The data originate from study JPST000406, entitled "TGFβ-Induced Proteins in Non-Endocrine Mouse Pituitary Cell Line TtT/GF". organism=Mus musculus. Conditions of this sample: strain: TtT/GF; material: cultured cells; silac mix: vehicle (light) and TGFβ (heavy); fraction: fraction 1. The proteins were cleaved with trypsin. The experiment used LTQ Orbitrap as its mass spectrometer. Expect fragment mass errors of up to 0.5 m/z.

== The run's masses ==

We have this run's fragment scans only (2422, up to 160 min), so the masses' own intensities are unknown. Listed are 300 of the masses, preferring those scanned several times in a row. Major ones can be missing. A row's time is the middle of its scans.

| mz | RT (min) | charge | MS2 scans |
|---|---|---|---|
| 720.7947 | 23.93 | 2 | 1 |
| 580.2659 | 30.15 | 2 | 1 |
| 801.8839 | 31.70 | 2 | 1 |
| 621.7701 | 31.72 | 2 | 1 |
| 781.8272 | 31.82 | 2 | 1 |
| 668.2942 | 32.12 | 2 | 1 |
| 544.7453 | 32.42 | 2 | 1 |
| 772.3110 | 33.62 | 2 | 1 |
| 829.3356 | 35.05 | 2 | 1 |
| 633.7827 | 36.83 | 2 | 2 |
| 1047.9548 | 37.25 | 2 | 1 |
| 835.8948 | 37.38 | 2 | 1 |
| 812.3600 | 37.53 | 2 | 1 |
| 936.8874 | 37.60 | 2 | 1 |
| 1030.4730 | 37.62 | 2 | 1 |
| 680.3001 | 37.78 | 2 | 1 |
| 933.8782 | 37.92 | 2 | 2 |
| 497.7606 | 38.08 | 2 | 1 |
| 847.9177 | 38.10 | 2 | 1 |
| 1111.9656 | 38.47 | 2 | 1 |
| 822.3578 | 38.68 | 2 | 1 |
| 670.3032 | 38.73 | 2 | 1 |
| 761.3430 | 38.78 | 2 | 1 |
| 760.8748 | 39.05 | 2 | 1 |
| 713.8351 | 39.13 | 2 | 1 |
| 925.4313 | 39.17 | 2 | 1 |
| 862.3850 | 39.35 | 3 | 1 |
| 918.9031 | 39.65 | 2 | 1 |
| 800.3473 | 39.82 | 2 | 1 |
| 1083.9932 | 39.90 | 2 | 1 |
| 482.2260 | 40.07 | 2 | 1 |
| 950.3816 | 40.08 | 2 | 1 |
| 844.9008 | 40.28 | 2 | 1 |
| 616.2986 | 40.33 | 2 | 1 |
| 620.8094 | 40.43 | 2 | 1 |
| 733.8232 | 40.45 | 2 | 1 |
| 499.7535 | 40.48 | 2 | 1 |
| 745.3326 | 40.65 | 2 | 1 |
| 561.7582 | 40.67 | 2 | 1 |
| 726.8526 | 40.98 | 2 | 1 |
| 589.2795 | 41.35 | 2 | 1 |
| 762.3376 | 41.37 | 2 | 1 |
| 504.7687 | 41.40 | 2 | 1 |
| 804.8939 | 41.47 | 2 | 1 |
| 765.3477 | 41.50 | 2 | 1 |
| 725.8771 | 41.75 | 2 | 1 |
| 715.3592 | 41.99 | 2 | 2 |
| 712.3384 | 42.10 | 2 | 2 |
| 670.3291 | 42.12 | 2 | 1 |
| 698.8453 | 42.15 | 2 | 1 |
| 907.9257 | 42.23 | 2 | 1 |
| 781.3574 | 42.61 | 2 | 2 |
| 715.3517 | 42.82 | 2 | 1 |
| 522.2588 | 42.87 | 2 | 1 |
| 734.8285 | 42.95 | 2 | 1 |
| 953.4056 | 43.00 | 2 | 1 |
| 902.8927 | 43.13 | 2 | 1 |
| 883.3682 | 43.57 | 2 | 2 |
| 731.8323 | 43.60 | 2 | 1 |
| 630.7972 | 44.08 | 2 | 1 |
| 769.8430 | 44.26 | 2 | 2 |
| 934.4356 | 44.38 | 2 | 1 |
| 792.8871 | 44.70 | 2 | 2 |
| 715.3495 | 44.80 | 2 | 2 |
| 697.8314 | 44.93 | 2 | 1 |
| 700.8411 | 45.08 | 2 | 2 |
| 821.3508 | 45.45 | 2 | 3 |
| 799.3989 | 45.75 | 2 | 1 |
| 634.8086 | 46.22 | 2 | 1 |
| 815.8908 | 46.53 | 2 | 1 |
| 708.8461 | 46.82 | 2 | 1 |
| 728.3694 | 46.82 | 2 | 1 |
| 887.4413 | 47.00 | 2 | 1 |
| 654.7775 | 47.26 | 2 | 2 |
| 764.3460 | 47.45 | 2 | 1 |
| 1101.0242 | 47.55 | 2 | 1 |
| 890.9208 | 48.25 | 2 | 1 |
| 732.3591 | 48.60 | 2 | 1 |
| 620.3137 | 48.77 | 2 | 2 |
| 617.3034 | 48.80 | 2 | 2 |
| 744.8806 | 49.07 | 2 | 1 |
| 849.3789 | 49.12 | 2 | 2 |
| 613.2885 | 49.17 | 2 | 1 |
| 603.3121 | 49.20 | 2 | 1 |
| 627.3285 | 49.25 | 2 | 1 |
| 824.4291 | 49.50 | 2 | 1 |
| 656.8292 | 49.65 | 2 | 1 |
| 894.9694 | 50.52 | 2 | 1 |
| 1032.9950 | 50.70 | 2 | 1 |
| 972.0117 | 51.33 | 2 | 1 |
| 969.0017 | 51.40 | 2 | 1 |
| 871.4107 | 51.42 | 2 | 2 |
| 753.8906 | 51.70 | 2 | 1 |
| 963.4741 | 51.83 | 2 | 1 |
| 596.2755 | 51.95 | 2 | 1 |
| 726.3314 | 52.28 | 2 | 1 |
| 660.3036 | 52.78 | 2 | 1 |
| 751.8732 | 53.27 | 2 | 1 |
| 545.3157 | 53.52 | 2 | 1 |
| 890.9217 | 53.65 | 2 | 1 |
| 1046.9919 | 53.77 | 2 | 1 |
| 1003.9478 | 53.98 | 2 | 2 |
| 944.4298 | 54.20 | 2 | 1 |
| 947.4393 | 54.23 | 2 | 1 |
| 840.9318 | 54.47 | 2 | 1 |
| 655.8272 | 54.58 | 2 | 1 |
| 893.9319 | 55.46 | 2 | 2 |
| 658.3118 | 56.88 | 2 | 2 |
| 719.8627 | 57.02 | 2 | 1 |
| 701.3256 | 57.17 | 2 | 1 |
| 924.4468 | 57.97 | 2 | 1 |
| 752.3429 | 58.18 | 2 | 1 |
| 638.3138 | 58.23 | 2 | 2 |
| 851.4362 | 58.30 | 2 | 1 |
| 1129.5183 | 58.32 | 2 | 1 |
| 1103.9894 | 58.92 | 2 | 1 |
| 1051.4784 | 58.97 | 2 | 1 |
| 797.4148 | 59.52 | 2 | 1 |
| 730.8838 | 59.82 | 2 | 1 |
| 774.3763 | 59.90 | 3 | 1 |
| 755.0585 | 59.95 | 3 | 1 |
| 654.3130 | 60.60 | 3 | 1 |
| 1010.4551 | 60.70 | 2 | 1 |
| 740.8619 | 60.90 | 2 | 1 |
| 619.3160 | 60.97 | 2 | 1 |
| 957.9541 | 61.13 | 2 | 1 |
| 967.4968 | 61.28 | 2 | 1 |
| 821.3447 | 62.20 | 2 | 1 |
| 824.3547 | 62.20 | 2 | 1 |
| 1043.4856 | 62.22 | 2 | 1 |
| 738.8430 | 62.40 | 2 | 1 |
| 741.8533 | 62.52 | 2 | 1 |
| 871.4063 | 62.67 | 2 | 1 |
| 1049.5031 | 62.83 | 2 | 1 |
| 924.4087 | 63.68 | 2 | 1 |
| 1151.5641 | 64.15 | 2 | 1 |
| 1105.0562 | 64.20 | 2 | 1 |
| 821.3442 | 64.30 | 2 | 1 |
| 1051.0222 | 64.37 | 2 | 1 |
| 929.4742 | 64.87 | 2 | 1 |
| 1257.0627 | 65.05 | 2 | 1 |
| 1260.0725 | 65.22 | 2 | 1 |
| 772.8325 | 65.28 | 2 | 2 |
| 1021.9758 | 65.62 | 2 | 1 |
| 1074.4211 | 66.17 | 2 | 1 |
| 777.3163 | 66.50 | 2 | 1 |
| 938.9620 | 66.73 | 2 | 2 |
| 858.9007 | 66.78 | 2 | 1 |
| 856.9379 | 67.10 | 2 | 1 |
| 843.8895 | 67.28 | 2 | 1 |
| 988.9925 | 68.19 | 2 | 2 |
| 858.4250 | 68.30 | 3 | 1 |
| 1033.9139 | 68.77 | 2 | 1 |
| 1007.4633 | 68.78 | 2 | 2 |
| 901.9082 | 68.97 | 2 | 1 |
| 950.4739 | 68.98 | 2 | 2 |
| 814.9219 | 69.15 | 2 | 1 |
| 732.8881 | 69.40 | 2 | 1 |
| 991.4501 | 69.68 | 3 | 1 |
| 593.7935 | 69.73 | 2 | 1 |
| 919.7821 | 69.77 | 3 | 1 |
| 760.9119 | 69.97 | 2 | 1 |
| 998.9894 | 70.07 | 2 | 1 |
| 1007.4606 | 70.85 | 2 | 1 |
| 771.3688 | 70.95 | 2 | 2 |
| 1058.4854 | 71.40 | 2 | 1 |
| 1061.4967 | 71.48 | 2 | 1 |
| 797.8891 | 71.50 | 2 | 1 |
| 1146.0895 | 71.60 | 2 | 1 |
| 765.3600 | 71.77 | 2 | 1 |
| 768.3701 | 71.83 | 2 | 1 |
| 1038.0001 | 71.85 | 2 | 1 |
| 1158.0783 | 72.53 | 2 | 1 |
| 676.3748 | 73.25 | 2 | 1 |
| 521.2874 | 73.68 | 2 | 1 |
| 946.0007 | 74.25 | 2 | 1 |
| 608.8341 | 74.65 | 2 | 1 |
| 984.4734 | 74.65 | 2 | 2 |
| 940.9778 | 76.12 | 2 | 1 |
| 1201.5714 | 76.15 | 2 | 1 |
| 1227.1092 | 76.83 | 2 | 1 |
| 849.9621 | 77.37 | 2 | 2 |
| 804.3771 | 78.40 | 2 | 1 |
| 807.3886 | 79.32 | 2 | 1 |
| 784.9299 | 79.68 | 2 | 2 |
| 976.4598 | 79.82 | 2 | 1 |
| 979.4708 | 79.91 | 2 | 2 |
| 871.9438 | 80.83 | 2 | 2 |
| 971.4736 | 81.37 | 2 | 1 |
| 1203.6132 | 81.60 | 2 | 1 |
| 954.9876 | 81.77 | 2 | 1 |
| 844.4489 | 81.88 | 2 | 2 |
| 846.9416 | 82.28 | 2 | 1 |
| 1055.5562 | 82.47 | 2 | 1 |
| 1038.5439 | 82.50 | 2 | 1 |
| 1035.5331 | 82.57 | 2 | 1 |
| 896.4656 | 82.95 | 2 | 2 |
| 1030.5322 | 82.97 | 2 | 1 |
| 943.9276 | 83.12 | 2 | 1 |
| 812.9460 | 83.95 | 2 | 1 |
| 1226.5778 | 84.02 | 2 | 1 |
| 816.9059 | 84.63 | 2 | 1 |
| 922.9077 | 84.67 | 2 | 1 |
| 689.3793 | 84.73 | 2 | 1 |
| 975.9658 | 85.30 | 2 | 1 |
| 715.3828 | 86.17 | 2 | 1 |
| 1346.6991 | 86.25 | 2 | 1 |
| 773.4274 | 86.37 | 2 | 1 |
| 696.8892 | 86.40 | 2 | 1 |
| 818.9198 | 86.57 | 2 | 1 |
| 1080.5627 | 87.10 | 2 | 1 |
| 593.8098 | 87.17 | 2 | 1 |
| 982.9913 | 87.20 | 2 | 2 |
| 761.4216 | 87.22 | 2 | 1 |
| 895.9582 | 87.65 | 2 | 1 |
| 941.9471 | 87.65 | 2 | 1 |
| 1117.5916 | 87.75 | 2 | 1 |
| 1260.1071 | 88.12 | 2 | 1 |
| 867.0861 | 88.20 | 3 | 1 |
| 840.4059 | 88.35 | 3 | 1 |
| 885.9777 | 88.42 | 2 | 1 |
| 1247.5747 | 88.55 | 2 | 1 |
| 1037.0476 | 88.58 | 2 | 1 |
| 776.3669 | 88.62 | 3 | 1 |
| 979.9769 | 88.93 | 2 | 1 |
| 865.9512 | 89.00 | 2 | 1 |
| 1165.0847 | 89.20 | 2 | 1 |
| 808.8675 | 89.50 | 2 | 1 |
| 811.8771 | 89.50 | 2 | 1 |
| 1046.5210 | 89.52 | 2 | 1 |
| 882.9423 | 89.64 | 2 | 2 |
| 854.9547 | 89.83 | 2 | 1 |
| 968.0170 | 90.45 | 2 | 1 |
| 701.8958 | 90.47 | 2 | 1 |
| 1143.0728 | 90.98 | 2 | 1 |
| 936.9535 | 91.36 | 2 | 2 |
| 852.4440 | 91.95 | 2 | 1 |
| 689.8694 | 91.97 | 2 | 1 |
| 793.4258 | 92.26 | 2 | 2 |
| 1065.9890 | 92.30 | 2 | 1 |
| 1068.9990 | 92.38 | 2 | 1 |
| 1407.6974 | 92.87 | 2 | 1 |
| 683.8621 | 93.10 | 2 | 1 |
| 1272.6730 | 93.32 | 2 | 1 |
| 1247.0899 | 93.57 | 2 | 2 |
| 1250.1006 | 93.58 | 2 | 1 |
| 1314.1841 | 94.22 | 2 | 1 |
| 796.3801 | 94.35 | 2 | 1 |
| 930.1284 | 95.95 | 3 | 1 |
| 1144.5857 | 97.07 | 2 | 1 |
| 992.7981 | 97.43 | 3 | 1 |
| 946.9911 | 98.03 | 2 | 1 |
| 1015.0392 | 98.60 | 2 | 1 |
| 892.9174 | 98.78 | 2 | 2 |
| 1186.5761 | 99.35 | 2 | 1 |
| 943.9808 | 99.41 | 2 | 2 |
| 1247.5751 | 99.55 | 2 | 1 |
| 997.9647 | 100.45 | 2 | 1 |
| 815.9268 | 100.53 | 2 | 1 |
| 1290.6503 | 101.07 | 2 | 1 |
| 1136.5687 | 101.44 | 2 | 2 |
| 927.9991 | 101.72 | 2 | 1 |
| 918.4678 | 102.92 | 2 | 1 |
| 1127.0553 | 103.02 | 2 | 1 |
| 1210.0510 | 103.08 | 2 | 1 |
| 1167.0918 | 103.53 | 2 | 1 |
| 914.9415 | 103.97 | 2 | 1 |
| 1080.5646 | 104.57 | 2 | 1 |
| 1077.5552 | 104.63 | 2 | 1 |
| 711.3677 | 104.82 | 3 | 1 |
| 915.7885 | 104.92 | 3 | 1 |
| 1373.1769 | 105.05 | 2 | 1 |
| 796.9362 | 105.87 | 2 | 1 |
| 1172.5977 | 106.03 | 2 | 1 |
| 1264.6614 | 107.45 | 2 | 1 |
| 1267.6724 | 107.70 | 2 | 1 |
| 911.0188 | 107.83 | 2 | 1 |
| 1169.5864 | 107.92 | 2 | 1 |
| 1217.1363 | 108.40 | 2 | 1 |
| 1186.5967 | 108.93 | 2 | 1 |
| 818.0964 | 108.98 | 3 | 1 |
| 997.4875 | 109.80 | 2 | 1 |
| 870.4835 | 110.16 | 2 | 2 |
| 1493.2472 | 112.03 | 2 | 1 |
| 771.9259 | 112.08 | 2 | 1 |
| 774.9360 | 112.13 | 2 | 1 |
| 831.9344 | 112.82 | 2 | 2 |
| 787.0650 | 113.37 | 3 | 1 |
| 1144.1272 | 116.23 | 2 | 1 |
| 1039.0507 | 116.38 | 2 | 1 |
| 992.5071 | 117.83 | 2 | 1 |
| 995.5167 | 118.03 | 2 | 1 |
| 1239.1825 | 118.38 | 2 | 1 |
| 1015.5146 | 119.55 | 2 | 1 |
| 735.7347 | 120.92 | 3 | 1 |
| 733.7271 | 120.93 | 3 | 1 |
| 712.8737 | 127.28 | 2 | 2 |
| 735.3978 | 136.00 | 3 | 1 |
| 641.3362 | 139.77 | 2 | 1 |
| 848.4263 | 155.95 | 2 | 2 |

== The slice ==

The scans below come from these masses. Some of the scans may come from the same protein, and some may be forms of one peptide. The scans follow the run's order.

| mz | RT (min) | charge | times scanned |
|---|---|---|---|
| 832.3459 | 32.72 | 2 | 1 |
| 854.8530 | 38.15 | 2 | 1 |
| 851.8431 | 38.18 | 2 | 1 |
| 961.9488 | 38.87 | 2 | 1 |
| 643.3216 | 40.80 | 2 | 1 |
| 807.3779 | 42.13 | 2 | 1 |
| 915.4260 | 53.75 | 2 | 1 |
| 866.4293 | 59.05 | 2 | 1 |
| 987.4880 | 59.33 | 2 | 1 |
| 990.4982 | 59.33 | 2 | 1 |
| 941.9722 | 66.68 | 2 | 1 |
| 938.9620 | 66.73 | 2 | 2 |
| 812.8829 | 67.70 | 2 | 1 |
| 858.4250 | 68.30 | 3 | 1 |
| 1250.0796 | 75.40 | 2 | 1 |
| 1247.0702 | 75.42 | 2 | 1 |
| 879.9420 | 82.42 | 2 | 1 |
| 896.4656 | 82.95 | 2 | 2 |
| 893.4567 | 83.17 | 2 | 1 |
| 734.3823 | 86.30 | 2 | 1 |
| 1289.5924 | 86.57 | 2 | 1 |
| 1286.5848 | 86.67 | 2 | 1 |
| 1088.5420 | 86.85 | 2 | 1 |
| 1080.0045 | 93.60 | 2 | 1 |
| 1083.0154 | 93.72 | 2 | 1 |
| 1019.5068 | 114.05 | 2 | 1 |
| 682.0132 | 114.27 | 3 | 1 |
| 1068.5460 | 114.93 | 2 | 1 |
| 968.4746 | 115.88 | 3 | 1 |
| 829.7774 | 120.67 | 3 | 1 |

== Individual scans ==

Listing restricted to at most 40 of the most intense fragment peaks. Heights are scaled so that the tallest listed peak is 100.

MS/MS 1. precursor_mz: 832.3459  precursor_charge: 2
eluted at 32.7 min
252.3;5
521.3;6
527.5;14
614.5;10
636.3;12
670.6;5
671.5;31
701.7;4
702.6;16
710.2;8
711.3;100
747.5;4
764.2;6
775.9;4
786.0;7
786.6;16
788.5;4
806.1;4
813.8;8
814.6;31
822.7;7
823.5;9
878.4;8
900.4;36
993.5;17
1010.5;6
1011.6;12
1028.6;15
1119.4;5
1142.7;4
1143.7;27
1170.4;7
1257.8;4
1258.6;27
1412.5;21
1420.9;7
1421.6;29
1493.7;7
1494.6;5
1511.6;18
First choice: IEYDDQNDGSC[Carbamidomethyl]DVK[Label:13C(6)]
Estimated confidence: confident, 99%
Identified fragments:
y2	252.3
b4	521.3
y4	527.5
y5	614.5
b5	636.3
y6	671.5
y12-H2O^2	702.6
y12^2	711.3
b6-NH3	747.5
b6	764.2
y13^2	775.9
y7	786.6
p-H2O^2	823.5
b7	878.4
y8	900.4
b8	993.5
y9-H2O	1010.5
y9-NH3	1011.6
y9	1028.6
b10-H2O	1119.4
y10	1143.7
y11	1258.6
b12	1412.5
y12	1421.6
b13-H2O	1493.7
b13	1511.6

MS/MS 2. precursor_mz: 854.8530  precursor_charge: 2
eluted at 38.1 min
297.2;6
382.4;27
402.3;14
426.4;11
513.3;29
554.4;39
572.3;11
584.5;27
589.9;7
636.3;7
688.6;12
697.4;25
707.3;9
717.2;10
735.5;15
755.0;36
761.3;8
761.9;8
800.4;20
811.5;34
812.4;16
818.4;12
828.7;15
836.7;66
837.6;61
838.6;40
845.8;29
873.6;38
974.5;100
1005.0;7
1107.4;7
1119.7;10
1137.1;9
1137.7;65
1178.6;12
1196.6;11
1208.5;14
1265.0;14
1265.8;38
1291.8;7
First choice: EADQGAYTC[Carbamidomethyl]EAMNSR[Label:13C(6)]
Estimated confidence: confident, 99%
Identified fragments:
y3	382.4
b4-H2O	426.4
y4	513.3
b6-H2O	554.4
b6	572.3
y5	584.5
y12-H2O^2	688.6
y12^2	697.4
b7	735.5
y13^2	755.0
b8-H2O	818.4
b8	836.7
p-H2O^2	845.8
y7	873.6
y8	974.5
b10-H2O	1107.4
y9-H2O	1119.7
y9	1137.7
b11-H2O	1178.6
b11	1196.6
y10	1208.5
y11	1265.8

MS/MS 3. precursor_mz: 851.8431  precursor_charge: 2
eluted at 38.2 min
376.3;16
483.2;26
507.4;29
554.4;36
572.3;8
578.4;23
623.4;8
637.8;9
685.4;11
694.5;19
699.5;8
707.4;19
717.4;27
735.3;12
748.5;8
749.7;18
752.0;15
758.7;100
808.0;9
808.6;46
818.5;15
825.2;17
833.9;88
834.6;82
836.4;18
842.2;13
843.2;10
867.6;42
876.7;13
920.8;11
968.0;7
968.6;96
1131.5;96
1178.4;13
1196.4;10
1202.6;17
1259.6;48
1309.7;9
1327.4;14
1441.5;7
Against scan 2, this peptide measures about 6.02 Da lighter. The peaks in common include that scan's b6, b7 and b8. Moved by the same mass: scan 2's y3 to 376.3, y4 to 507.4, y5 to 578.4, y7 to 867.6, y8 to 968.6.
First choice: EADQGAYTC[Carbamidomethyl]EAMNSR
Estimated confidence: confident, 99%
Identified fragments:
y3	376.3
b5-H2O	483.2
y4	507.4
b6-H2O	554.4
b6	572.3
y5	578.4
y12-H2O^2	685.4
y12^2	694.5
y6	707.4
b7-H2O	717.4
b7	735.3
y13^2	752.0
b8	836.4
y7	867.6
y8	968.6
y9	1131.5
y10	1202.6
y11	1259.6
b13	1441.5

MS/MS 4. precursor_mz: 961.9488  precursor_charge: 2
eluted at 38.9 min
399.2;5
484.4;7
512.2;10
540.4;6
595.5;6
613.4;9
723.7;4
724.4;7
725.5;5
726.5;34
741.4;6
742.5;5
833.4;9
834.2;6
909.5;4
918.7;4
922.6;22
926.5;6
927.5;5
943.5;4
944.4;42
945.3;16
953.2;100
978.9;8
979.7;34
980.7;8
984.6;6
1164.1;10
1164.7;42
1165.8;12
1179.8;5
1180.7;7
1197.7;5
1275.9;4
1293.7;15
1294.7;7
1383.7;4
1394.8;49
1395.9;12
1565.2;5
First choice: QETGITEGQGPVGEEEEK[Label:13C(6)]
Estimated confidence: confident, 99%
Identified fragments:
b4-NH3	399.2
b5-NH3	512.2
y4	540.4
b6-NH3	613.4
y6	726.5
b7-H2O	741.4
y16^2	833.4
y8	922.6
b9-H2O	926.5
b9	944.4
b9 isotope	945.3
p-H2O^2	953.2
y9	979.7
y9 isotope	980.7
b10-NH3	984.6
y11	1164.7
y11 isotope	1165.8
b12-H2O	1179.8
b12-NH3	1180.7
b12	1197.7
y12-H2O	1275.9
y12	1293.7
y12 isotope	1294.7
b14	1383.7
y13	1394.8
y13 isotope	1395.9

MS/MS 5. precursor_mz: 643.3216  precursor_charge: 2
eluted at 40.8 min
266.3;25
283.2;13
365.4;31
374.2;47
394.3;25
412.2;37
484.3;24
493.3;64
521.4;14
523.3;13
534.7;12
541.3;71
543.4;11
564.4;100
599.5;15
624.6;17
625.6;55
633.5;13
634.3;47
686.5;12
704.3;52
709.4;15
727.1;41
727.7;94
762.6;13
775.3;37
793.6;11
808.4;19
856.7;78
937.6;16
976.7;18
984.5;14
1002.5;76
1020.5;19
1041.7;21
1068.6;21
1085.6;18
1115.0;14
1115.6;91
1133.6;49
First choice: EDGQEYAQVIK[Label:13C(6)]
Estimated confidence: confident, 99%
Identified fragments:
y2	266.3
y3	365.4
b4-H2O	412.2
y4	493.3
y9^2	521.4
b5-H2O	541.3
y5	564.4
p-H2O^2	634.3
b6-H2O	704.3
y6	727.7
b7-H2O	775.3
b7	793.6
y7	856.7
y8	984.5
b9-H2O	1002.5
b9	1020.5
y9	1041.7
b10-H2O	1115.6
b10	1133.6

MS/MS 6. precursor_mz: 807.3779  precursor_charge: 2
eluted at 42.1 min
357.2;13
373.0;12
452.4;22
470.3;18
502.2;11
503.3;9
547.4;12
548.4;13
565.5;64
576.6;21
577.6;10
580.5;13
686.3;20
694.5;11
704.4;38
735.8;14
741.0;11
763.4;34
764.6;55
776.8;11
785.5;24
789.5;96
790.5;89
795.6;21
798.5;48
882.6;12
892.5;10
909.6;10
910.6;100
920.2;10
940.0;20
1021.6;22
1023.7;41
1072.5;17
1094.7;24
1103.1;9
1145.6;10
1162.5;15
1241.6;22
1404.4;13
First choice: DQEFAIDTNGAGGQGK[Label:13C(6)]
Estimated confidence: confident, 99%
Identified fragments:
y5	452.4
b4-H2O	502.2
y7	580.5
y14^2 or b6-H2O	686.3
y8	694.5
b6	704.4
y9	795.6
p-H2O^2	798.5
y10-H2O or a8	892.5
y10	910.6
y11	1023.7
y12	1094.7
b11-NH3	1145.6
b11	1162.5
y13	1241.6

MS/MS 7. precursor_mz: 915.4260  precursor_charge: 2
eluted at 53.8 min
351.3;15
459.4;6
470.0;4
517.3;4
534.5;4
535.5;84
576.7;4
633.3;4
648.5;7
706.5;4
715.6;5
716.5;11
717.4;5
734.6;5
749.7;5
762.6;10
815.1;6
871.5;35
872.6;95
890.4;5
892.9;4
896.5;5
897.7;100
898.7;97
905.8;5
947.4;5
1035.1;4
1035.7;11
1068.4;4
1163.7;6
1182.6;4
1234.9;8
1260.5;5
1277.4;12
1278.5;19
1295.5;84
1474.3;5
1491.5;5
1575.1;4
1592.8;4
First choice: DSDDYAQLC[Carbamidomethyl]NIPVTGR[Label:13C(6)]
Estimated confidence: confident, 99%
Identified fragments:
y5-H2O	517.3
y5	535.5
y6	648.5
y7	762.6
b8-H2O	890.4
y9	1035.7
b9	1068.4
y10	1163.7
b10	1182.6
y11	1234.9
b11-H2O	1277.4
b11-NH3	1278.5
b11	1295.5
b14	1592.8

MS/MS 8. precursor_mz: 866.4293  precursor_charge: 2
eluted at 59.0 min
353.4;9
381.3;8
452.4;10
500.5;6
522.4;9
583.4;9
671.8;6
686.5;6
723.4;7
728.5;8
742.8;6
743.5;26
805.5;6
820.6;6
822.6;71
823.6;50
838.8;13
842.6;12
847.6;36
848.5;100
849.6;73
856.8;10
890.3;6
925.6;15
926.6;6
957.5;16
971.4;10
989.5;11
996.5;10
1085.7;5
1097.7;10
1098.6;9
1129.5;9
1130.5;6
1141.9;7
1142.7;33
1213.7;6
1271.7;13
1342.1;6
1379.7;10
First choice: EFLAEGQDVGSFVAEK[Label:13C(6)]
Estimated confidence: confident, 99%
Identified fragments:
y3	353.4
y4	452.4
y13^2	671.8
y6	686.5
y14^2	728.5
y7	743.5
y8	842.6
y9	957.5
b9	989.5
y10	1085.7
y11	1142.7
y12	1271.7
b13	1379.7

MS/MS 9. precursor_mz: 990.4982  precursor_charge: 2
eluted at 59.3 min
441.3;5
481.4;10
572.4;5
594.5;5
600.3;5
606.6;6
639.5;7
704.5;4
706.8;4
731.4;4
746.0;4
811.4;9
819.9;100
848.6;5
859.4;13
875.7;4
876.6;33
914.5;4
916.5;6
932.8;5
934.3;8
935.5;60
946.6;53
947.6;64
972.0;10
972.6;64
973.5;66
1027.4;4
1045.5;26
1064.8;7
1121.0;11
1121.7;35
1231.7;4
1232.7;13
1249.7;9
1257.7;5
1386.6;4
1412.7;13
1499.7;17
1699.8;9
First choice: IDLPEYQGEPDEISIQK[Label:13C(6)]
Estimated confidence: confident, 99%
Identified fragments:
y4	481.4
y5	594.5
y12^2	706.8
b6	731.4
y14-H2O^2 or y14-NH3^2	811.4
y14^2	819.9
b7	859.4
y15^2	876.6
b8	916.5
y16^2	934.3
y8	935.5
b9-H2O	1027.4
b9	1045.5
y9	1064.8
y10	1121.7
y11-H2O	1231.7
y11-NH3	1232.7
y11	1249.7
b11	1257.7
b12	1386.6
y12	1412.7
b13	1499.7
b15	1699.8

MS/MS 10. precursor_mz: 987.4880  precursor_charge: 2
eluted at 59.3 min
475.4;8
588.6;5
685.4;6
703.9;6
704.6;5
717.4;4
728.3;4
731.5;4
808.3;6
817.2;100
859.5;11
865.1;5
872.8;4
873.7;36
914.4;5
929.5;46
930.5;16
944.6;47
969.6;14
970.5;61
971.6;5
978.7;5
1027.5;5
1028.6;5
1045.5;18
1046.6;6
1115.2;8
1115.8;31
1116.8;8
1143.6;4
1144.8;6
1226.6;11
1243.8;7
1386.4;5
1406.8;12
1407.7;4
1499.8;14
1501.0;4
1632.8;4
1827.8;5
Compared with scan 9, this peptide measures about 6.02 Da lighter. Recurring here: scan 9's b6, b7, b9 and b13. Shifted by that mass: scan 9's y4 to 475.4, y5 to 588.6, y8 to 929.5, y10 to 1115.8, y11 to 1243.8.
First choice: IDLPEYQGEPDEISIQK
Estimated confidence: confident, 99%
Identified fragments:
y4	475.4
y5	588.6
y12^2	703.9
y6	717.4
b6	731.5
y14^2	817.2
b7	859.5
y15^2	873.7
y8	929.5
y8 isotope	930.5
p-H2O^2	978.7
b9-H2O	1027.5
b9	1045.5
b9 isotope	1046.6
y10	1115.8
y10 isotope	1116.8
y11-NH3	1226.6
y11	1243.8
y12	1406.8
y12 isotope	1407.7
b13	1499.8
y14	1632.8
b16	1827.8

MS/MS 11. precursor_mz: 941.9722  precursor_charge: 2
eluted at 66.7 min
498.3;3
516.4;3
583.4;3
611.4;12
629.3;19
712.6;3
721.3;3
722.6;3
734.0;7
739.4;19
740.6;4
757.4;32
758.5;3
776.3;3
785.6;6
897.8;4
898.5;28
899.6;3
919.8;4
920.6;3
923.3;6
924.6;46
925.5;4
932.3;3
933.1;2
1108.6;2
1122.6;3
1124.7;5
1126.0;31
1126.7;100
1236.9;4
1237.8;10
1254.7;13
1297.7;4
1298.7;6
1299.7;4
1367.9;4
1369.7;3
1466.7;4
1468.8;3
First choice: GDLETLQPGDDVEFTIK[Label:13C(6)]
Estimated confidence: fairly confident, 90%
Identified fragments:
b5-H2O	498.3
b5	516.4
b6-H2O	611.4
b6	629.3
b7-H2O	739.4
b7	757.4
b7 isotope	758.5
y10-H2O	1108.6
b11-NH3	1124.7
y10	1126.7
y11-NH3	1237.8
y11	1254.7
y12	1367.9
b13	1369.7
y13	1468.8

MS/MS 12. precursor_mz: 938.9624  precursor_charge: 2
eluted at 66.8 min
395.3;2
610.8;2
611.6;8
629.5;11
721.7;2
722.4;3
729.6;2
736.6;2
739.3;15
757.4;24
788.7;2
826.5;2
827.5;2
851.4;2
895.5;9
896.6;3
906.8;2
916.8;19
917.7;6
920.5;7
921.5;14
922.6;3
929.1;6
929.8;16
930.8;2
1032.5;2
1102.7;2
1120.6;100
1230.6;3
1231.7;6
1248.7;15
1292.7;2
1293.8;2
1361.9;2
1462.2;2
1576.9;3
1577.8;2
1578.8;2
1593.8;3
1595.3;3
Against scan 11, this peptide measures about 6.02 Da lighter. Recurring here: that scan's b6 and b7. Moved by the same mass: scan 11's y10 to 1120.6, y11 to 1248.7.
First choice: GDLETLQPGDDVEFTIK
Estimated confidence: fairly confident, 90%
Identified fragments:
b6	629.5
y6	736.6
b7-H2O	739.3
b7	757.4
a8	826.5
y7	851.4
p-H2O^2	929.8
y10	1120.6
y11-H2O	1230.6
y11-NH3	1231.7
y11	1248.7

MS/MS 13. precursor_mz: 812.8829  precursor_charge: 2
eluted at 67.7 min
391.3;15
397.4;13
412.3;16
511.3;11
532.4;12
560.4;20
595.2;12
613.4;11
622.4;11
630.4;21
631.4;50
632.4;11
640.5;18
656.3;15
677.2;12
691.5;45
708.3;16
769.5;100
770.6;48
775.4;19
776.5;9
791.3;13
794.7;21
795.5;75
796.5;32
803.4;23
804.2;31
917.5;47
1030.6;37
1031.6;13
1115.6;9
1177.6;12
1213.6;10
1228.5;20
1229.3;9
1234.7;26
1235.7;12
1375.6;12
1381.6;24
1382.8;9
First choice: DQFGFINYEVGDSK[Label:13C(6)]
Estimated confidence: confident, 99%
Identified fragments:
b3	391.3
y4	412.3
y5	511.3
b5	595.2
y6-H2O	622.4
y6	640.5
y12^2 or b6-NH3	691.5
b6	708.3
y7	803.4
p-H2O^2	804.2
y8	917.5
y9	1030.6
y9 isotope	1031.6
y10	1177.6
b10	1213.6
y11	1234.7
y11 isotope	1235.7
y12	1381.6
y12 isotope	1382.8

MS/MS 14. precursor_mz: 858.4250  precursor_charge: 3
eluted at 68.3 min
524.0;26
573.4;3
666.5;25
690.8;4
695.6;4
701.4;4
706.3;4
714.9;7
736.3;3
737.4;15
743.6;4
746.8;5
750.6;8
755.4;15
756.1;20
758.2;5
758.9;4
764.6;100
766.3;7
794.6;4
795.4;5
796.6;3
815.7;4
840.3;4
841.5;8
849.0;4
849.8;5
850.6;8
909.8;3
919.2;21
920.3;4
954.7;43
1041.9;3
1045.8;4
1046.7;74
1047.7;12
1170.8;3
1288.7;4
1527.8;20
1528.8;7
First choice: FNDEHIPDSPYLVPVIAPSDDAR[Label:13C(6)]
Estimated confidence: fairly confident, 90%
Identified fragments:
y10^2	524.0
y11^2	573.4
y6	666.5
b12^2	714.9
y7	737.4
b13-H2O^2	755.4
b13^2	764.6
y15-H2O^2	794.6
y8	850.6
b16^2	919.2
b17^2	954.7
y10	1046.7
y10 isotope	1047.7
b13	1527.8
b13 isotope	1528.8

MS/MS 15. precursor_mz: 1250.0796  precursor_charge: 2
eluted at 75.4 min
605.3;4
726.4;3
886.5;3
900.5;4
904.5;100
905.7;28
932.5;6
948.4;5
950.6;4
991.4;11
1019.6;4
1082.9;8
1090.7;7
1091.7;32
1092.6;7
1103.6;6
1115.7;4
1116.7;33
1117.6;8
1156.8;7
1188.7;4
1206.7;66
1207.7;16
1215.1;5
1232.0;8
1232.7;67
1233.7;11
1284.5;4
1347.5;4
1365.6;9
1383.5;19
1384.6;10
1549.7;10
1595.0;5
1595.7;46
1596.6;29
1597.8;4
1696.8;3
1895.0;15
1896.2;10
First choice: MGFGPDPTFSSC[Carbamidomethyl]VPDPPVISEEK[Label:13C(6)]
Estimated confidence: fairly confident, 90%
Identified fragments:
b6	605.3
y8-H2O	886.5
y8	904.5
y8 isotope	905.7
b9-H2O	932.5
b9	950.6
y20^2	1082.9
y10	1116.7
y10 isotope	1117.6
b12	1284.5
b13-H2O	1365.6
b13	1383.5
b13 isotope	1384.6
y14	1549.7
b15	1595.7
b15 isotope	1596.6
y15	1696.8
y17	1895.0
y17 isotope	1896.2

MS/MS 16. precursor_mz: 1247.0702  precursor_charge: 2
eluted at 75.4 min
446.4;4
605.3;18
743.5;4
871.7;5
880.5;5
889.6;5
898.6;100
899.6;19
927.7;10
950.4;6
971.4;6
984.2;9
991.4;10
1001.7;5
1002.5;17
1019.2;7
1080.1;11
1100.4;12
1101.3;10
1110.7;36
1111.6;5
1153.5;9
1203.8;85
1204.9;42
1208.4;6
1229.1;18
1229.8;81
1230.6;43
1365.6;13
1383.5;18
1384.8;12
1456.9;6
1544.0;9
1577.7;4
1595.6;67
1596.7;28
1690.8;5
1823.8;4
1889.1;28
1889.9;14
Against scan 15, the neutral mass is about 6.02 Da lighter. Shared peaks include scan 15's b9, b13 and b15. Shifted by that mass: scan 15's y8 to 898.6, y10 to 1110.7, y14 to 1544.0, y15 to 1690.8, y17 to 1889.1.
First choice: MGFGPDPTFSSC[Carbamidomethyl]VPDPPVISEEK
Estimated confidence: fairly confident, 90%
Identified fragments:
b6 or y5	605.3
y8-H2O	880.5
y8	898.6
y8 isotope	899.6
b9	950.4
y18^2	1002.5
y10	1110.7
y10 isotope	1111.6
y21^2	1153.5
b13-H2O	1365.6
b13	1383.5
y13	1456.9
y14	1544.0
b15-H2O	1577.7
b15	1595.6
b15 isotope	1596.7
y15	1690.8
y17	1889.1
y17 isotope	1889.9

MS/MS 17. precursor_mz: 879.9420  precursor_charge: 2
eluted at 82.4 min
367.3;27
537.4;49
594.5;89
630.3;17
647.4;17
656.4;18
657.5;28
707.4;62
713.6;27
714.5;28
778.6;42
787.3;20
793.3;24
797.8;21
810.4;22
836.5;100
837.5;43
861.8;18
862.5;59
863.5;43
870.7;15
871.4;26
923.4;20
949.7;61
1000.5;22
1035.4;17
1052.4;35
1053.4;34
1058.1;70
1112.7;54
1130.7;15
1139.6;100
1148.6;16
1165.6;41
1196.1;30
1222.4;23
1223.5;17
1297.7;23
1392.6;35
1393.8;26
First choice: DAFQNAYLELGGLGER[Label:13C(6)]
Estimated confidence: confident, 99%
Identified fragments:
y3	367.3
y5	537.4
y6	594.5
b6-NH3	630.3
b6	647.4
y7	707.4
y13^2	713.6
y14^2	787.3
b7-NH3	793.3
b7	810.4
y8	836.5
y8 isotope	837.5
b8	923.4
y9	949.7
b9	1052.4
y10	1112.7
b10-NH3	1148.6
b10	1165.6
y12	1297.7
b13	1392.6
b13 isotope	1393.8

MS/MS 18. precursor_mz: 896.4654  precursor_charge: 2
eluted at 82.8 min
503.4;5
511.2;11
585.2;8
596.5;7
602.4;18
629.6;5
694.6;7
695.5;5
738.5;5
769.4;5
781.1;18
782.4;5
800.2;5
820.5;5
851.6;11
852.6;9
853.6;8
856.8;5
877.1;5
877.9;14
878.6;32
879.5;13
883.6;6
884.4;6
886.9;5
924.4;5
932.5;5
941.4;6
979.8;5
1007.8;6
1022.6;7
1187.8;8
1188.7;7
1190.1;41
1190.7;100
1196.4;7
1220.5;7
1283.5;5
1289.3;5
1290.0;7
First choice: DLNC[Carbamidomethyl]VPEIADTLGAVAK[Label:13C(6)]
Estimated confidence: leaning, 65%
Competing matches: another sequence or form [doubtful, 35%]
Identified fragments:
b4	503.4
b5-NH3	585.2
b5	602.4
y9	851.6
b8	941.4
y12	1190.7

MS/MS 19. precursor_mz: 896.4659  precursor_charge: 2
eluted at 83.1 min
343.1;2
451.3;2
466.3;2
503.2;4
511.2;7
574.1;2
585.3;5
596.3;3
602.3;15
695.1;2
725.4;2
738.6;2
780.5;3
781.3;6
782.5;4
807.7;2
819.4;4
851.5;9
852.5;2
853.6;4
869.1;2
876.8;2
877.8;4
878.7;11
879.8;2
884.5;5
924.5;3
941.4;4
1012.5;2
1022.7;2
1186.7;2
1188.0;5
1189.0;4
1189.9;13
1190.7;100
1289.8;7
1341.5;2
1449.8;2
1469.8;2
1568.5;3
First choice: DLNC[Carbamidomethyl]VPEIADTLGAVAK[Label:13C(6)]
Estimated confidence: confident, 99%
Identified fragments:
b3	343.1
y5	451.3
b4	503.2
a5	574.1
b5-NH3	585.3
b5	602.3
y14^2	725.4
y8	780.5
y9	851.5
y9 isotope	852.5
b8-NH3	924.5
b8	941.4
b9	1012.5
y12	1190.7
y13	1289.8
b12	1341.5
y14	1449.8
b14	1469.8

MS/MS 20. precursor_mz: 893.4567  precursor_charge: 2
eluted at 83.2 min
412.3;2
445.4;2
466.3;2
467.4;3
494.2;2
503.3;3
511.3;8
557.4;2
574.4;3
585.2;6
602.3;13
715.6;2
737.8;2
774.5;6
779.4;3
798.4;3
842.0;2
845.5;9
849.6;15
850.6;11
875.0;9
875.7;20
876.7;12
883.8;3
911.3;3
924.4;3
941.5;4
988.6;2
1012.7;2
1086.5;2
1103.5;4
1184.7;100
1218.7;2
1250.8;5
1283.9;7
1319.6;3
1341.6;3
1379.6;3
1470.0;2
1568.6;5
Relative to scan 19, this peptide measures about 6.02 Da lighter. Recurring here: that scan's b4, b5, b8, b9 and b12. Shifted by that mass: that scan's y5 to 445.4, y8 to 774.5, y9 to 845.5, y12 to 1184.7, y13 to 1283.9.
First choice: DLNC[Carbamidomethyl]VPEIADTLGAVAK
Estimated confidence: confident, 99%
Identified fragments:
y5	445.4
b4	503.3
a5	574.4
b5-NH3	585.2
b5	602.3
y8	774.5
y15^2	779.4
y9	845.5
b8	941.5
b9	1012.7
y12	1184.7
y13	1283.9
b12	1341.6

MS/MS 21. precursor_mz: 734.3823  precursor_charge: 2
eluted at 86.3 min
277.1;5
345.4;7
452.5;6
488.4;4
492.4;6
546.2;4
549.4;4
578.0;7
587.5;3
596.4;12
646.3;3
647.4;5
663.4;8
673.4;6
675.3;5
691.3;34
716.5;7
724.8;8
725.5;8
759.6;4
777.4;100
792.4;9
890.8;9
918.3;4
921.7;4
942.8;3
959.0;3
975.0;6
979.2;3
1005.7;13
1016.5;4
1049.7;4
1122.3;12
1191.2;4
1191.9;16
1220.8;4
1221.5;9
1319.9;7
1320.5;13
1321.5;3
First choice: FEWDLPLDGTLR[Label:13C(6)]
Estimated confidence: confident, 99%
Identified fragments:
b2	277.1
y4	452.5
y5-H2O	549.4
y10^2	596.4
b5-H2O	673.4
b5	691.3
p-H2O^2	725.5
y7-H2O	759.6
y7	777.4
y8	890.8
y9	1005.7
b8	1016.5
y10	1191.9
y11	1320.5
y11 isotope	1321.5

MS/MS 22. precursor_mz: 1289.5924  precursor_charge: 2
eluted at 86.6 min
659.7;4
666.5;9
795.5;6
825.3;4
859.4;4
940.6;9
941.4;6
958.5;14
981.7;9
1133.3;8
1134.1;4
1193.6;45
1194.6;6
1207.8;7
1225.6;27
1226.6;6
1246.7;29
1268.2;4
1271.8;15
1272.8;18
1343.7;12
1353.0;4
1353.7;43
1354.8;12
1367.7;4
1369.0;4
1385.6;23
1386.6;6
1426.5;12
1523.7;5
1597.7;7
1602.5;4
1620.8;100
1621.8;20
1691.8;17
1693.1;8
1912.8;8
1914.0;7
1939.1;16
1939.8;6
First choice: ALGALVDSC[Carbamidomethyl]APGLC[Carbamidomethyl]PDWESWDPR[Label:13C(6)]
Estimated confidence: fairly confident, 90%
Identified fragments:
y5	666.5
y6	795.5
a9	859.4
b10-H2O	940.6
b10	958.5
y7	981.7
y9	1193.6
y9 isotope	1194.6
b13-H2O	1207.8
b13	1225.6
b13 isotope	1226.6
y10	1353.7
y10 isotope	1354.8
b14-H2O	1367.7
b14	1385.6
b14 isotope	1386.6
y12	1523.7
b16	1597.7
y13	1620.8
y13 isotope	1621.8
y14	1691.8
b18	1912.8
b18 isotope	1914.0
y16	1939.1

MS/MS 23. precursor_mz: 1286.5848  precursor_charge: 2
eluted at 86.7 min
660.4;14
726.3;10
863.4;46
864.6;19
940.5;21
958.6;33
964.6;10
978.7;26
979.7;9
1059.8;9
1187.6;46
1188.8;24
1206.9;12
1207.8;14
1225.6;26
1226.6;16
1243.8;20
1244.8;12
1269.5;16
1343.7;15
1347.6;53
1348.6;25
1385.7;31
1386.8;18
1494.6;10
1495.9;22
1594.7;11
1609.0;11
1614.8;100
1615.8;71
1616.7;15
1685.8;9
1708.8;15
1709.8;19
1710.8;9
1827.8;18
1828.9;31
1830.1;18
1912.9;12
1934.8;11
Compared with scan 22, the neutral mass is about 6.02 Da lighter. Recurring here: scan 22's b10, b13, b14 and b18. Moved by the same mass: that scan's y5 to 660.4, y9 to 1187.6, y10 to 1347.6, y13 to 1614.8, y14 to 1685.8.
First choice: ALGALVDSC[Carbamidomethyl]APGLC[Carbamidomethyl]PDWESWDPR
Estimated confidence: tentative, 60%
Competing matches: another sequence or form [tentative, 40%]
Identified fragments:
y5	660.4
b10-H2O	940.5
b10	958.6
y9	1187.6
b13	1225.6
b13 isotope	1226.6
y10	1347.6
y10 isotope	1348.6
b14	1385.7
b14 isotope	1386.8
y13	1614.8
y13 isotope	1615.8
y14	1685.8
y15-H2O	1827.8
b18	1912.9

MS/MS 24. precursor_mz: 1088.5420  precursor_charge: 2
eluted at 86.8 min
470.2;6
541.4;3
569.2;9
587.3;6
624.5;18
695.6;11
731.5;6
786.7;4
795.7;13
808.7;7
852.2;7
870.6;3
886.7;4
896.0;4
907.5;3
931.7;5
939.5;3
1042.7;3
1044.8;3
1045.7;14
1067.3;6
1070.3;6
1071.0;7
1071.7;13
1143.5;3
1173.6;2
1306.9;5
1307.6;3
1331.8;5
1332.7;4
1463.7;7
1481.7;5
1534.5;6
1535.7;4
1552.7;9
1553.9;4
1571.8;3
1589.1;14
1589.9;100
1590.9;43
First choice: DDGVSIPGEYTSFLAPISSSK[Label:13C(6)]
Estimated confidence: fairly confident, 90%
Identified fragments:
b6-H2O	569.2
b6	587.3
y6	624.5
y7	695.6
y15^2	795.7
y8	808.7
b9	870.6
y10	1042.7
y11	1143.5
y12	1306.9
b14-H2O	1463.7
b14	1481.7
b15	1552.7
y15-H2O	1571.8
y15	1589.9
y15 isotope	1590.9

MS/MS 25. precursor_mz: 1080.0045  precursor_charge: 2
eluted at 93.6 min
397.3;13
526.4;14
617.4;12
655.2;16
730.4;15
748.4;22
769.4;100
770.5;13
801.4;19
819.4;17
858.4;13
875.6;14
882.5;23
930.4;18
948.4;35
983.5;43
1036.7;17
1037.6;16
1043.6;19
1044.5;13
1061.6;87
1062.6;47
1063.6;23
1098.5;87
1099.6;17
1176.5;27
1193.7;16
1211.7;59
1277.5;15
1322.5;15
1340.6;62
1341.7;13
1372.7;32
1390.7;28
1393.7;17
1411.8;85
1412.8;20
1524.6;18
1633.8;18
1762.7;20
First choice: TAFDEAIAELDTLNEESYK
Estimated confidence: confident, 99%
Identified fragments:
y3	397.3
y4	526.4
b6-H2O	617.4
y5	655.2
b7-H2O	730.4
b7	748.4
y6	769.4
y6 isotope	770.5
b8-H2O	801.4
b8	819.4
y7	882.5
b9-H2O	930.4
b9	948.4
y8	983.5
b10-H2O	1043.6
b10-H2O isotope	1044.5
b10	1061.6
b10 isotope	1062.6
y9	1098.5
y9 isotope	1099.6
b11	1176.5
y10-H2O	1193.7
y10	1211.7
b12	1277.5
y11-H2O	1322.5
y11	1340.6
y11 isotope	1341.7
b13-H2O	1372.7
b13	1390.7
y12-H2O	1393.7
y12	1411.8
y12 isotope	1412.8
y13	1524.6
b15	1633.8
b16	1762.7

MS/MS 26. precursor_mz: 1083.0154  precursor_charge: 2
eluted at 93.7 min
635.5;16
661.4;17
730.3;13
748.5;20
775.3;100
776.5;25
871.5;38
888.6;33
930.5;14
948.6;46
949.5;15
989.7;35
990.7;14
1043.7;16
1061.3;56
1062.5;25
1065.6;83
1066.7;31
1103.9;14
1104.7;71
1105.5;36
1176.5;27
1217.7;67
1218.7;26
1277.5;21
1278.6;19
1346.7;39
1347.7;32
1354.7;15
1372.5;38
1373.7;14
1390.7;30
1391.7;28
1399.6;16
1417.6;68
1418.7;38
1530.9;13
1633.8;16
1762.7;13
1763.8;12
Against scan 25, this peptide measures about 6.02 Da heavier. The peaks in common include that scan's b7, b9, b10, b11, b12, b13, b15 and b16. Moved by the same mass: that scan's y5 to 661.4, y6 to 775.3, y7 to 888.6, y8 to 989.7, y9 to 1104.7.
First choice: TAFDEAIAELDTLNEESYK[Label:13C(6)]
Estimated confidence: confident, 99%
Identified fragments:
b6	635.5
y5	661.4
b7-H2O	730.3
b7	748.5
y6	775.3
y6 isotope	776.5
y7	888.6
b9-H2O	930.5
b9	948.6
b9 isotope	949.5
y8	989.7
y8 isotope	990.7
b10-H2O	1043.7
b10	1061.3
b10 isotope	1062.5
y9	1104.7
y9 isotope	1105.5
b11	1176.5
y10	1217.7
y10 isotope	1218.7
b12	1277.5
b12 isotope	1278.6
y11	1346.7
y11 isotope	1347.7
b13	1390.7
b13 isotope	1391.7
y12-H2O	1399.6
y12	1417.6
y12 isotope	1418.7
y13	1530.9
b15	1633.8
b16	1762.7
b16 isotope	1763.8

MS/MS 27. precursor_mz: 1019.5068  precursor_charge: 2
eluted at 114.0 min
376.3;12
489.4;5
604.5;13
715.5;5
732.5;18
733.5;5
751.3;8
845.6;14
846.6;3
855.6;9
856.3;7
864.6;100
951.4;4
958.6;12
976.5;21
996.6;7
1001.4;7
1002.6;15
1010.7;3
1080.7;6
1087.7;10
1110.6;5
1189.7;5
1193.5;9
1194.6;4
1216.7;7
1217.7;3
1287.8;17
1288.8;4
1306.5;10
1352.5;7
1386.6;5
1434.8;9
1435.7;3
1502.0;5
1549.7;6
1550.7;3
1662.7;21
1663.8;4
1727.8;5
First choice: FYPEDVAEELIQDITQK
Estimated confidence: confident, 99%
Identified fragments:
y3	376.3
y4	489.4
y5	604.5
y6-NH3	715.5
y6	732.5
b6	751.3
y7	845.6
y7 isotope	846.6
y15-H2O^2	855.6
y15^2	864.6
b8	951.4
y8	958.6
p-H2O^2	1010.7
b9	1080.7
y9	1087.7
b10	1193.5
b10 isotope	1194.6
y10	1216.7
y10 isotope	1217.7
y11	1287.8
b11	1306.5
y12	1386.6
b12	1434.8
b12 isotope	1435.7
y13	1502.0
b13	1549.7
b13 isotope	1550.7
b14	1662.7
b14 isotope	1663.8
y15	1727.8

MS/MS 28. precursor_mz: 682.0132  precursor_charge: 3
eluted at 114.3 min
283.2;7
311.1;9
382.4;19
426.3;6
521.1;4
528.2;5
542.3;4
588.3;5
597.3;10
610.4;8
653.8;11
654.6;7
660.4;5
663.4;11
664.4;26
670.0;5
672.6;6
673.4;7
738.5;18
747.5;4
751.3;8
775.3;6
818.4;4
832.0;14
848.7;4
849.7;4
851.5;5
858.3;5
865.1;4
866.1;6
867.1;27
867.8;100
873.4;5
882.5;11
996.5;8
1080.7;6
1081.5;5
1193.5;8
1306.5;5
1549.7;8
Compared with scan 27, this peptide measures about 6.02 Da heavier. The peaks in common include scan 27's b6, b9, b10, b11 and b13. Shifted by that mass, divided by the ion's charge: scan 27's y3 to 382.4, y5 to 610.4, y6 to 738.5, y7 to 851.5, y15^2 to 867.8.
First choice: FYPEDVAEELIQDITQK[Label:13C(6)]
Estimated confidence: confident, 99%
Identified fragments:
a2	283.2
b2	311.1
y3	382.4
y7^2	426.3
b10-H2O^2	588.3
b10^2	597.3
y5	610.4
b11^2	653.8
y6	738.5
b6	751.3
b13^2	775.3
b14^2	832.0
y7	851.5
y15^2	867.8
b15-H2O^2	873.4
b15^2	882.5
b9	1080.7
b10	1193.5
b11	1306.5
b13	1549.7

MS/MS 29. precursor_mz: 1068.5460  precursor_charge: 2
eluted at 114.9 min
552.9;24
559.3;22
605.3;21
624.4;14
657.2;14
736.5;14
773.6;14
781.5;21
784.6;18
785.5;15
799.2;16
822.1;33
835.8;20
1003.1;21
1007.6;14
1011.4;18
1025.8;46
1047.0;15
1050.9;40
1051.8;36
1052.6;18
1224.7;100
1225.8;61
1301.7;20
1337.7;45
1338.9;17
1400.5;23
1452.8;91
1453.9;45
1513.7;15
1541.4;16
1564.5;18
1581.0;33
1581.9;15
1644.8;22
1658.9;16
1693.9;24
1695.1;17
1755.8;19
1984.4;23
First choice: IEAELQDIC[Carbamidomethyl]NDVLELLDK[Label:13C(6)]
Estimated confidence: confident, 99%
Identified fragments:
y5-H2O	605.3
y6	736.5
b7-H2O	781.5
b7	799.2
y7	835.8
y17-H2O^2	1003.1
y10	1224.7
y10 isotope	1225.8
b11	1301.7
y11	1337.7
y11 isotope	1338.9
b12	1400.5
y12	1452.8
y12 isotope	1453.9
b13	1513.7
y13	1581.0
y13 isotope	1581.9
y14	1693.9
y14 isotope	1695.1
b15	1755.8

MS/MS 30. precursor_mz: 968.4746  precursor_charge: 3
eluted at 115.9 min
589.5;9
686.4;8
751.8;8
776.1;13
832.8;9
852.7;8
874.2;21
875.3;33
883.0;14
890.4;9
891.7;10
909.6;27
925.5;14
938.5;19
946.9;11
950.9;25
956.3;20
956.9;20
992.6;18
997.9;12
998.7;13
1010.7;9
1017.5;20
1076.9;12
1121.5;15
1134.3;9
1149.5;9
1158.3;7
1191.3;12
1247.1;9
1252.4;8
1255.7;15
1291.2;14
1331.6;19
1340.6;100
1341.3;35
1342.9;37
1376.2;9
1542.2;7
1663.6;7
First choice: FDPTQFQDC[Carbamidomethyl]IIQGLTETGTDLEAVAK[Label:13C(6)]
Estimated confidence: fairly confident, 90%
Identified fragments:
b5	589.5
b13^2	776.1
b14^2	832.8
y8	852.7
b15-H2O^2 or y17-H2O^2	874.2
y17^2 or b15^2	883.0
y9	909.6
b16-H2O^2	938.5
y10-H2O	992.6
b17^2	997.9
y10	1010.7
b18-H2O^2	1017.5
b19^2	1076.9
b9-H2O or y11-H2O	1121.5
y21^2	1158.3
b21^2	1191.3
b10	1252.4
b22^2	1255.7
b23^2	1291.2
b24-H2O^2	1331.6
b24^2	1340.6
b25^2	1376.2
b14	1663.6

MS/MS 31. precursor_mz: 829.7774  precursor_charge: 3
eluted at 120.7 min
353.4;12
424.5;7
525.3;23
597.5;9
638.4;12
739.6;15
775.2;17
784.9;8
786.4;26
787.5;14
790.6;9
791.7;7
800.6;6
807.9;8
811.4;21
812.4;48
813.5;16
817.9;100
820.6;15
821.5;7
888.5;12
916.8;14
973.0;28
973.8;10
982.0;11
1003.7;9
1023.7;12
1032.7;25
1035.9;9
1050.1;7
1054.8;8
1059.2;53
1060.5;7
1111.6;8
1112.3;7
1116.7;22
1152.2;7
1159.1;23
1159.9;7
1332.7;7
First choice: LGSAADFLLDISETDLSTLTASIK[Label:13C(6)]
Estimated confidence: confident, 99%
Identified fragments:
y3	353.4
y4	424.5
y5	525.3
y6	638.4
y7	739.6
b15^2 or b8	775.2
y15^2	800.6
b9	888.5
b19-H2O^2	973.0
b19^2	982.0
b10	1003.7
b20-H2O^2	1023.7
b20^2	1032.7
y10	1054.8
b21-H2O^2	1059.2
b22^2	1111.6
b11	1116.7
y22^2 or b23-H2O^2	1159.1
b13	1332.7

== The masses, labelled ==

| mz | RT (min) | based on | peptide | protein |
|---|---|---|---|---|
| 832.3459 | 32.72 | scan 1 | IEYDDQNDGSC[Carbamidomethyl]DVK[Label:13C(6)] | Flnb |
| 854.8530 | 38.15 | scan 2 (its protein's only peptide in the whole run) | EADQGAYTC[Carbamidomethyl]EAMNSR[Label:13C(6)] | Hspg2 (rests on one peptide) |
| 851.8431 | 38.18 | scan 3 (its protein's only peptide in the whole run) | EADQGAYTC[Carbamidomethyl]EAMNSR | Hspg2 (rests on one peptide) |
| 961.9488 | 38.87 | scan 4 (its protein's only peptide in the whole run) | QETGITEGQGPVGEEEEK[Label:13C(6)] | Denr (rests on one peptide) |
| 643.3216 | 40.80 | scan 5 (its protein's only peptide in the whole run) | EDGQEYAQVIK[Label:13C(6)] | Eif1ax (or a close relative) (rests on one peptide) |
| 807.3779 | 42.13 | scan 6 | DQEFAIDTNGAGGQGK[Label:13C(6)] | Flnb |
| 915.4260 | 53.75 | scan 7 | DSDDYAQLC[Carbamidomethyl]NIPVTGR[Label:13C(6)] | Ltbp1 |
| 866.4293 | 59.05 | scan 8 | EFLAEGQDVGSFVAEK[Label:13C(6)] | Eif4g1 |
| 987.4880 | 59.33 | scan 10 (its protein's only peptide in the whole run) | IDLPEYQGEPDEISIQK | Itpa (rests on one peptide) |
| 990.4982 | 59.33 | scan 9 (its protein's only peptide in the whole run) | IDLPEYQGEPDEISIQK[Label:13C(6)] | Itpa (rests on one peptide) |
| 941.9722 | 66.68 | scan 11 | GDLETLQPGDDVEFTIK[Label:13C(6)] | Csde1 |
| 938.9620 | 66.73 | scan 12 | GDLETLQPGDDVEFTIK | Csde1 |
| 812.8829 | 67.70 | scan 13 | DQFGFINYEVGDSK[Label:13C(6)] | Csde1 |
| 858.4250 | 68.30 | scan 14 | FNDEHIPDSPYLVPVIAPSDDAR[Label:13C(6)] | Flnb |
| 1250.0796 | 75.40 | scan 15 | MGFGPDPTFSSC[Carbamidomethyl]VPDPPVISEEK[Label:13C(6)] | Ltbp1 |
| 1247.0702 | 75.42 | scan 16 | MGFGPDPTFSSC[Carbamidomethyl]VPDPPVISEEK | Ltbp1 |
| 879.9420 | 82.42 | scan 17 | DAFQNAYLELGGLGER[Label:13C(6)] | Atp1a1 |
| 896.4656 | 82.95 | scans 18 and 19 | DLNC[Carbamidomethyl]VPEIADTLGAVAK[Label:13C(6)] | Prmt5 |
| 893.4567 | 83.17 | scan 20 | DLNC[Carbamidomethyl]VPEIADTLGAVAK | Prmt5 |
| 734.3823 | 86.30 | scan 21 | FEWDLPLDGTLR[Label:13C(6)] | Esyt1 |
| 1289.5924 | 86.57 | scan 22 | ALGALVDSC[Carbamidomethyl]APGLC[Carbamidomethyl]PDWESWDPR[Label:13C(6)] | Flnb |
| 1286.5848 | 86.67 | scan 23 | ALGALVDSC[Carbamidomethyl]APGLC[Carbamidomethyl]PDWESWDPR (uncertain) | Flnb, if the peptide is right |
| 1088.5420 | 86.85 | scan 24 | DDGVSIPGEYTSFLAPISSSK[Label:13C(6)] | Prmt5 |
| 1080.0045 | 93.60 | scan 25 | TAFDEAIAELDTLNEESYK | Ywhab |
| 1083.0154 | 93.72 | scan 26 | TAFDEAIAELDTLNEESYK[Label:13C(6)] | Ywhab |
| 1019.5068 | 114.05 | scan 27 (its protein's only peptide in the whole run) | FYPEDVAEELIQDITQK | Ezr (rests on one peptide) |
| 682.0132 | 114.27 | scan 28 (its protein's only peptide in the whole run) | FYPEDVAEELIQDITQK[Label:13C(6)] | Ezr (rests on one peptide) |
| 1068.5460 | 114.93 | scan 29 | IEAELQDIC[Carbamidomethyl]NDVLELLDK[Label:13C(6)] | Ywhab |
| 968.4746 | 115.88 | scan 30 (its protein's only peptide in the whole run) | FDPTQFQDC[Carbamidomethyl]IIQGLTETGTDLEAVAK[Label:13C(6)] | Bzw1 (rests on one peptide) |
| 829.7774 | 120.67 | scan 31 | LGSAADFLLDISETDLSTLTASIK[Label:13C(6)] | Flnb |

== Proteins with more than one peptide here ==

- Scans 1, 6, 14, 22 and 31: 5 peptides of Filamin-B (Flnb, Q80X90). These scans cover residues 170-192, 594-607, 961-976, 1920-1943 and 2266-2288 of its 2602 residues. Scan 23 may belong here too.
- Scans 7, 15 and 16: 2 peptides of Latent-transforming growth factor beta-binding protein 1 (Ltbp1, Q8CG19). These scans cover residues 646-668 and 1560-1575 of its 1712 residues.
- Scans 11, 12 and 13: 2 peptides of Cold shock domain-containing protein E1 (Csde1, Q91W50). These scans cover residues 218-234 and 683-696 of its 798 residues.
- Scans 19, 20 and 24: 2 peptides of Protein arginine N-methyltransferase 5 (Prmt5, Q8CIG8). These scans cover residues 19-35 and 459-479 of its 637 residues. Scan 18 may belong here too.
- Scans 25, 26 and 29: 2 peptides of 14-3-3 protein beta/alpha (Ywhab, Q9CQV8). These scans cover residues 88-105 and 196-214 of its 246 residues.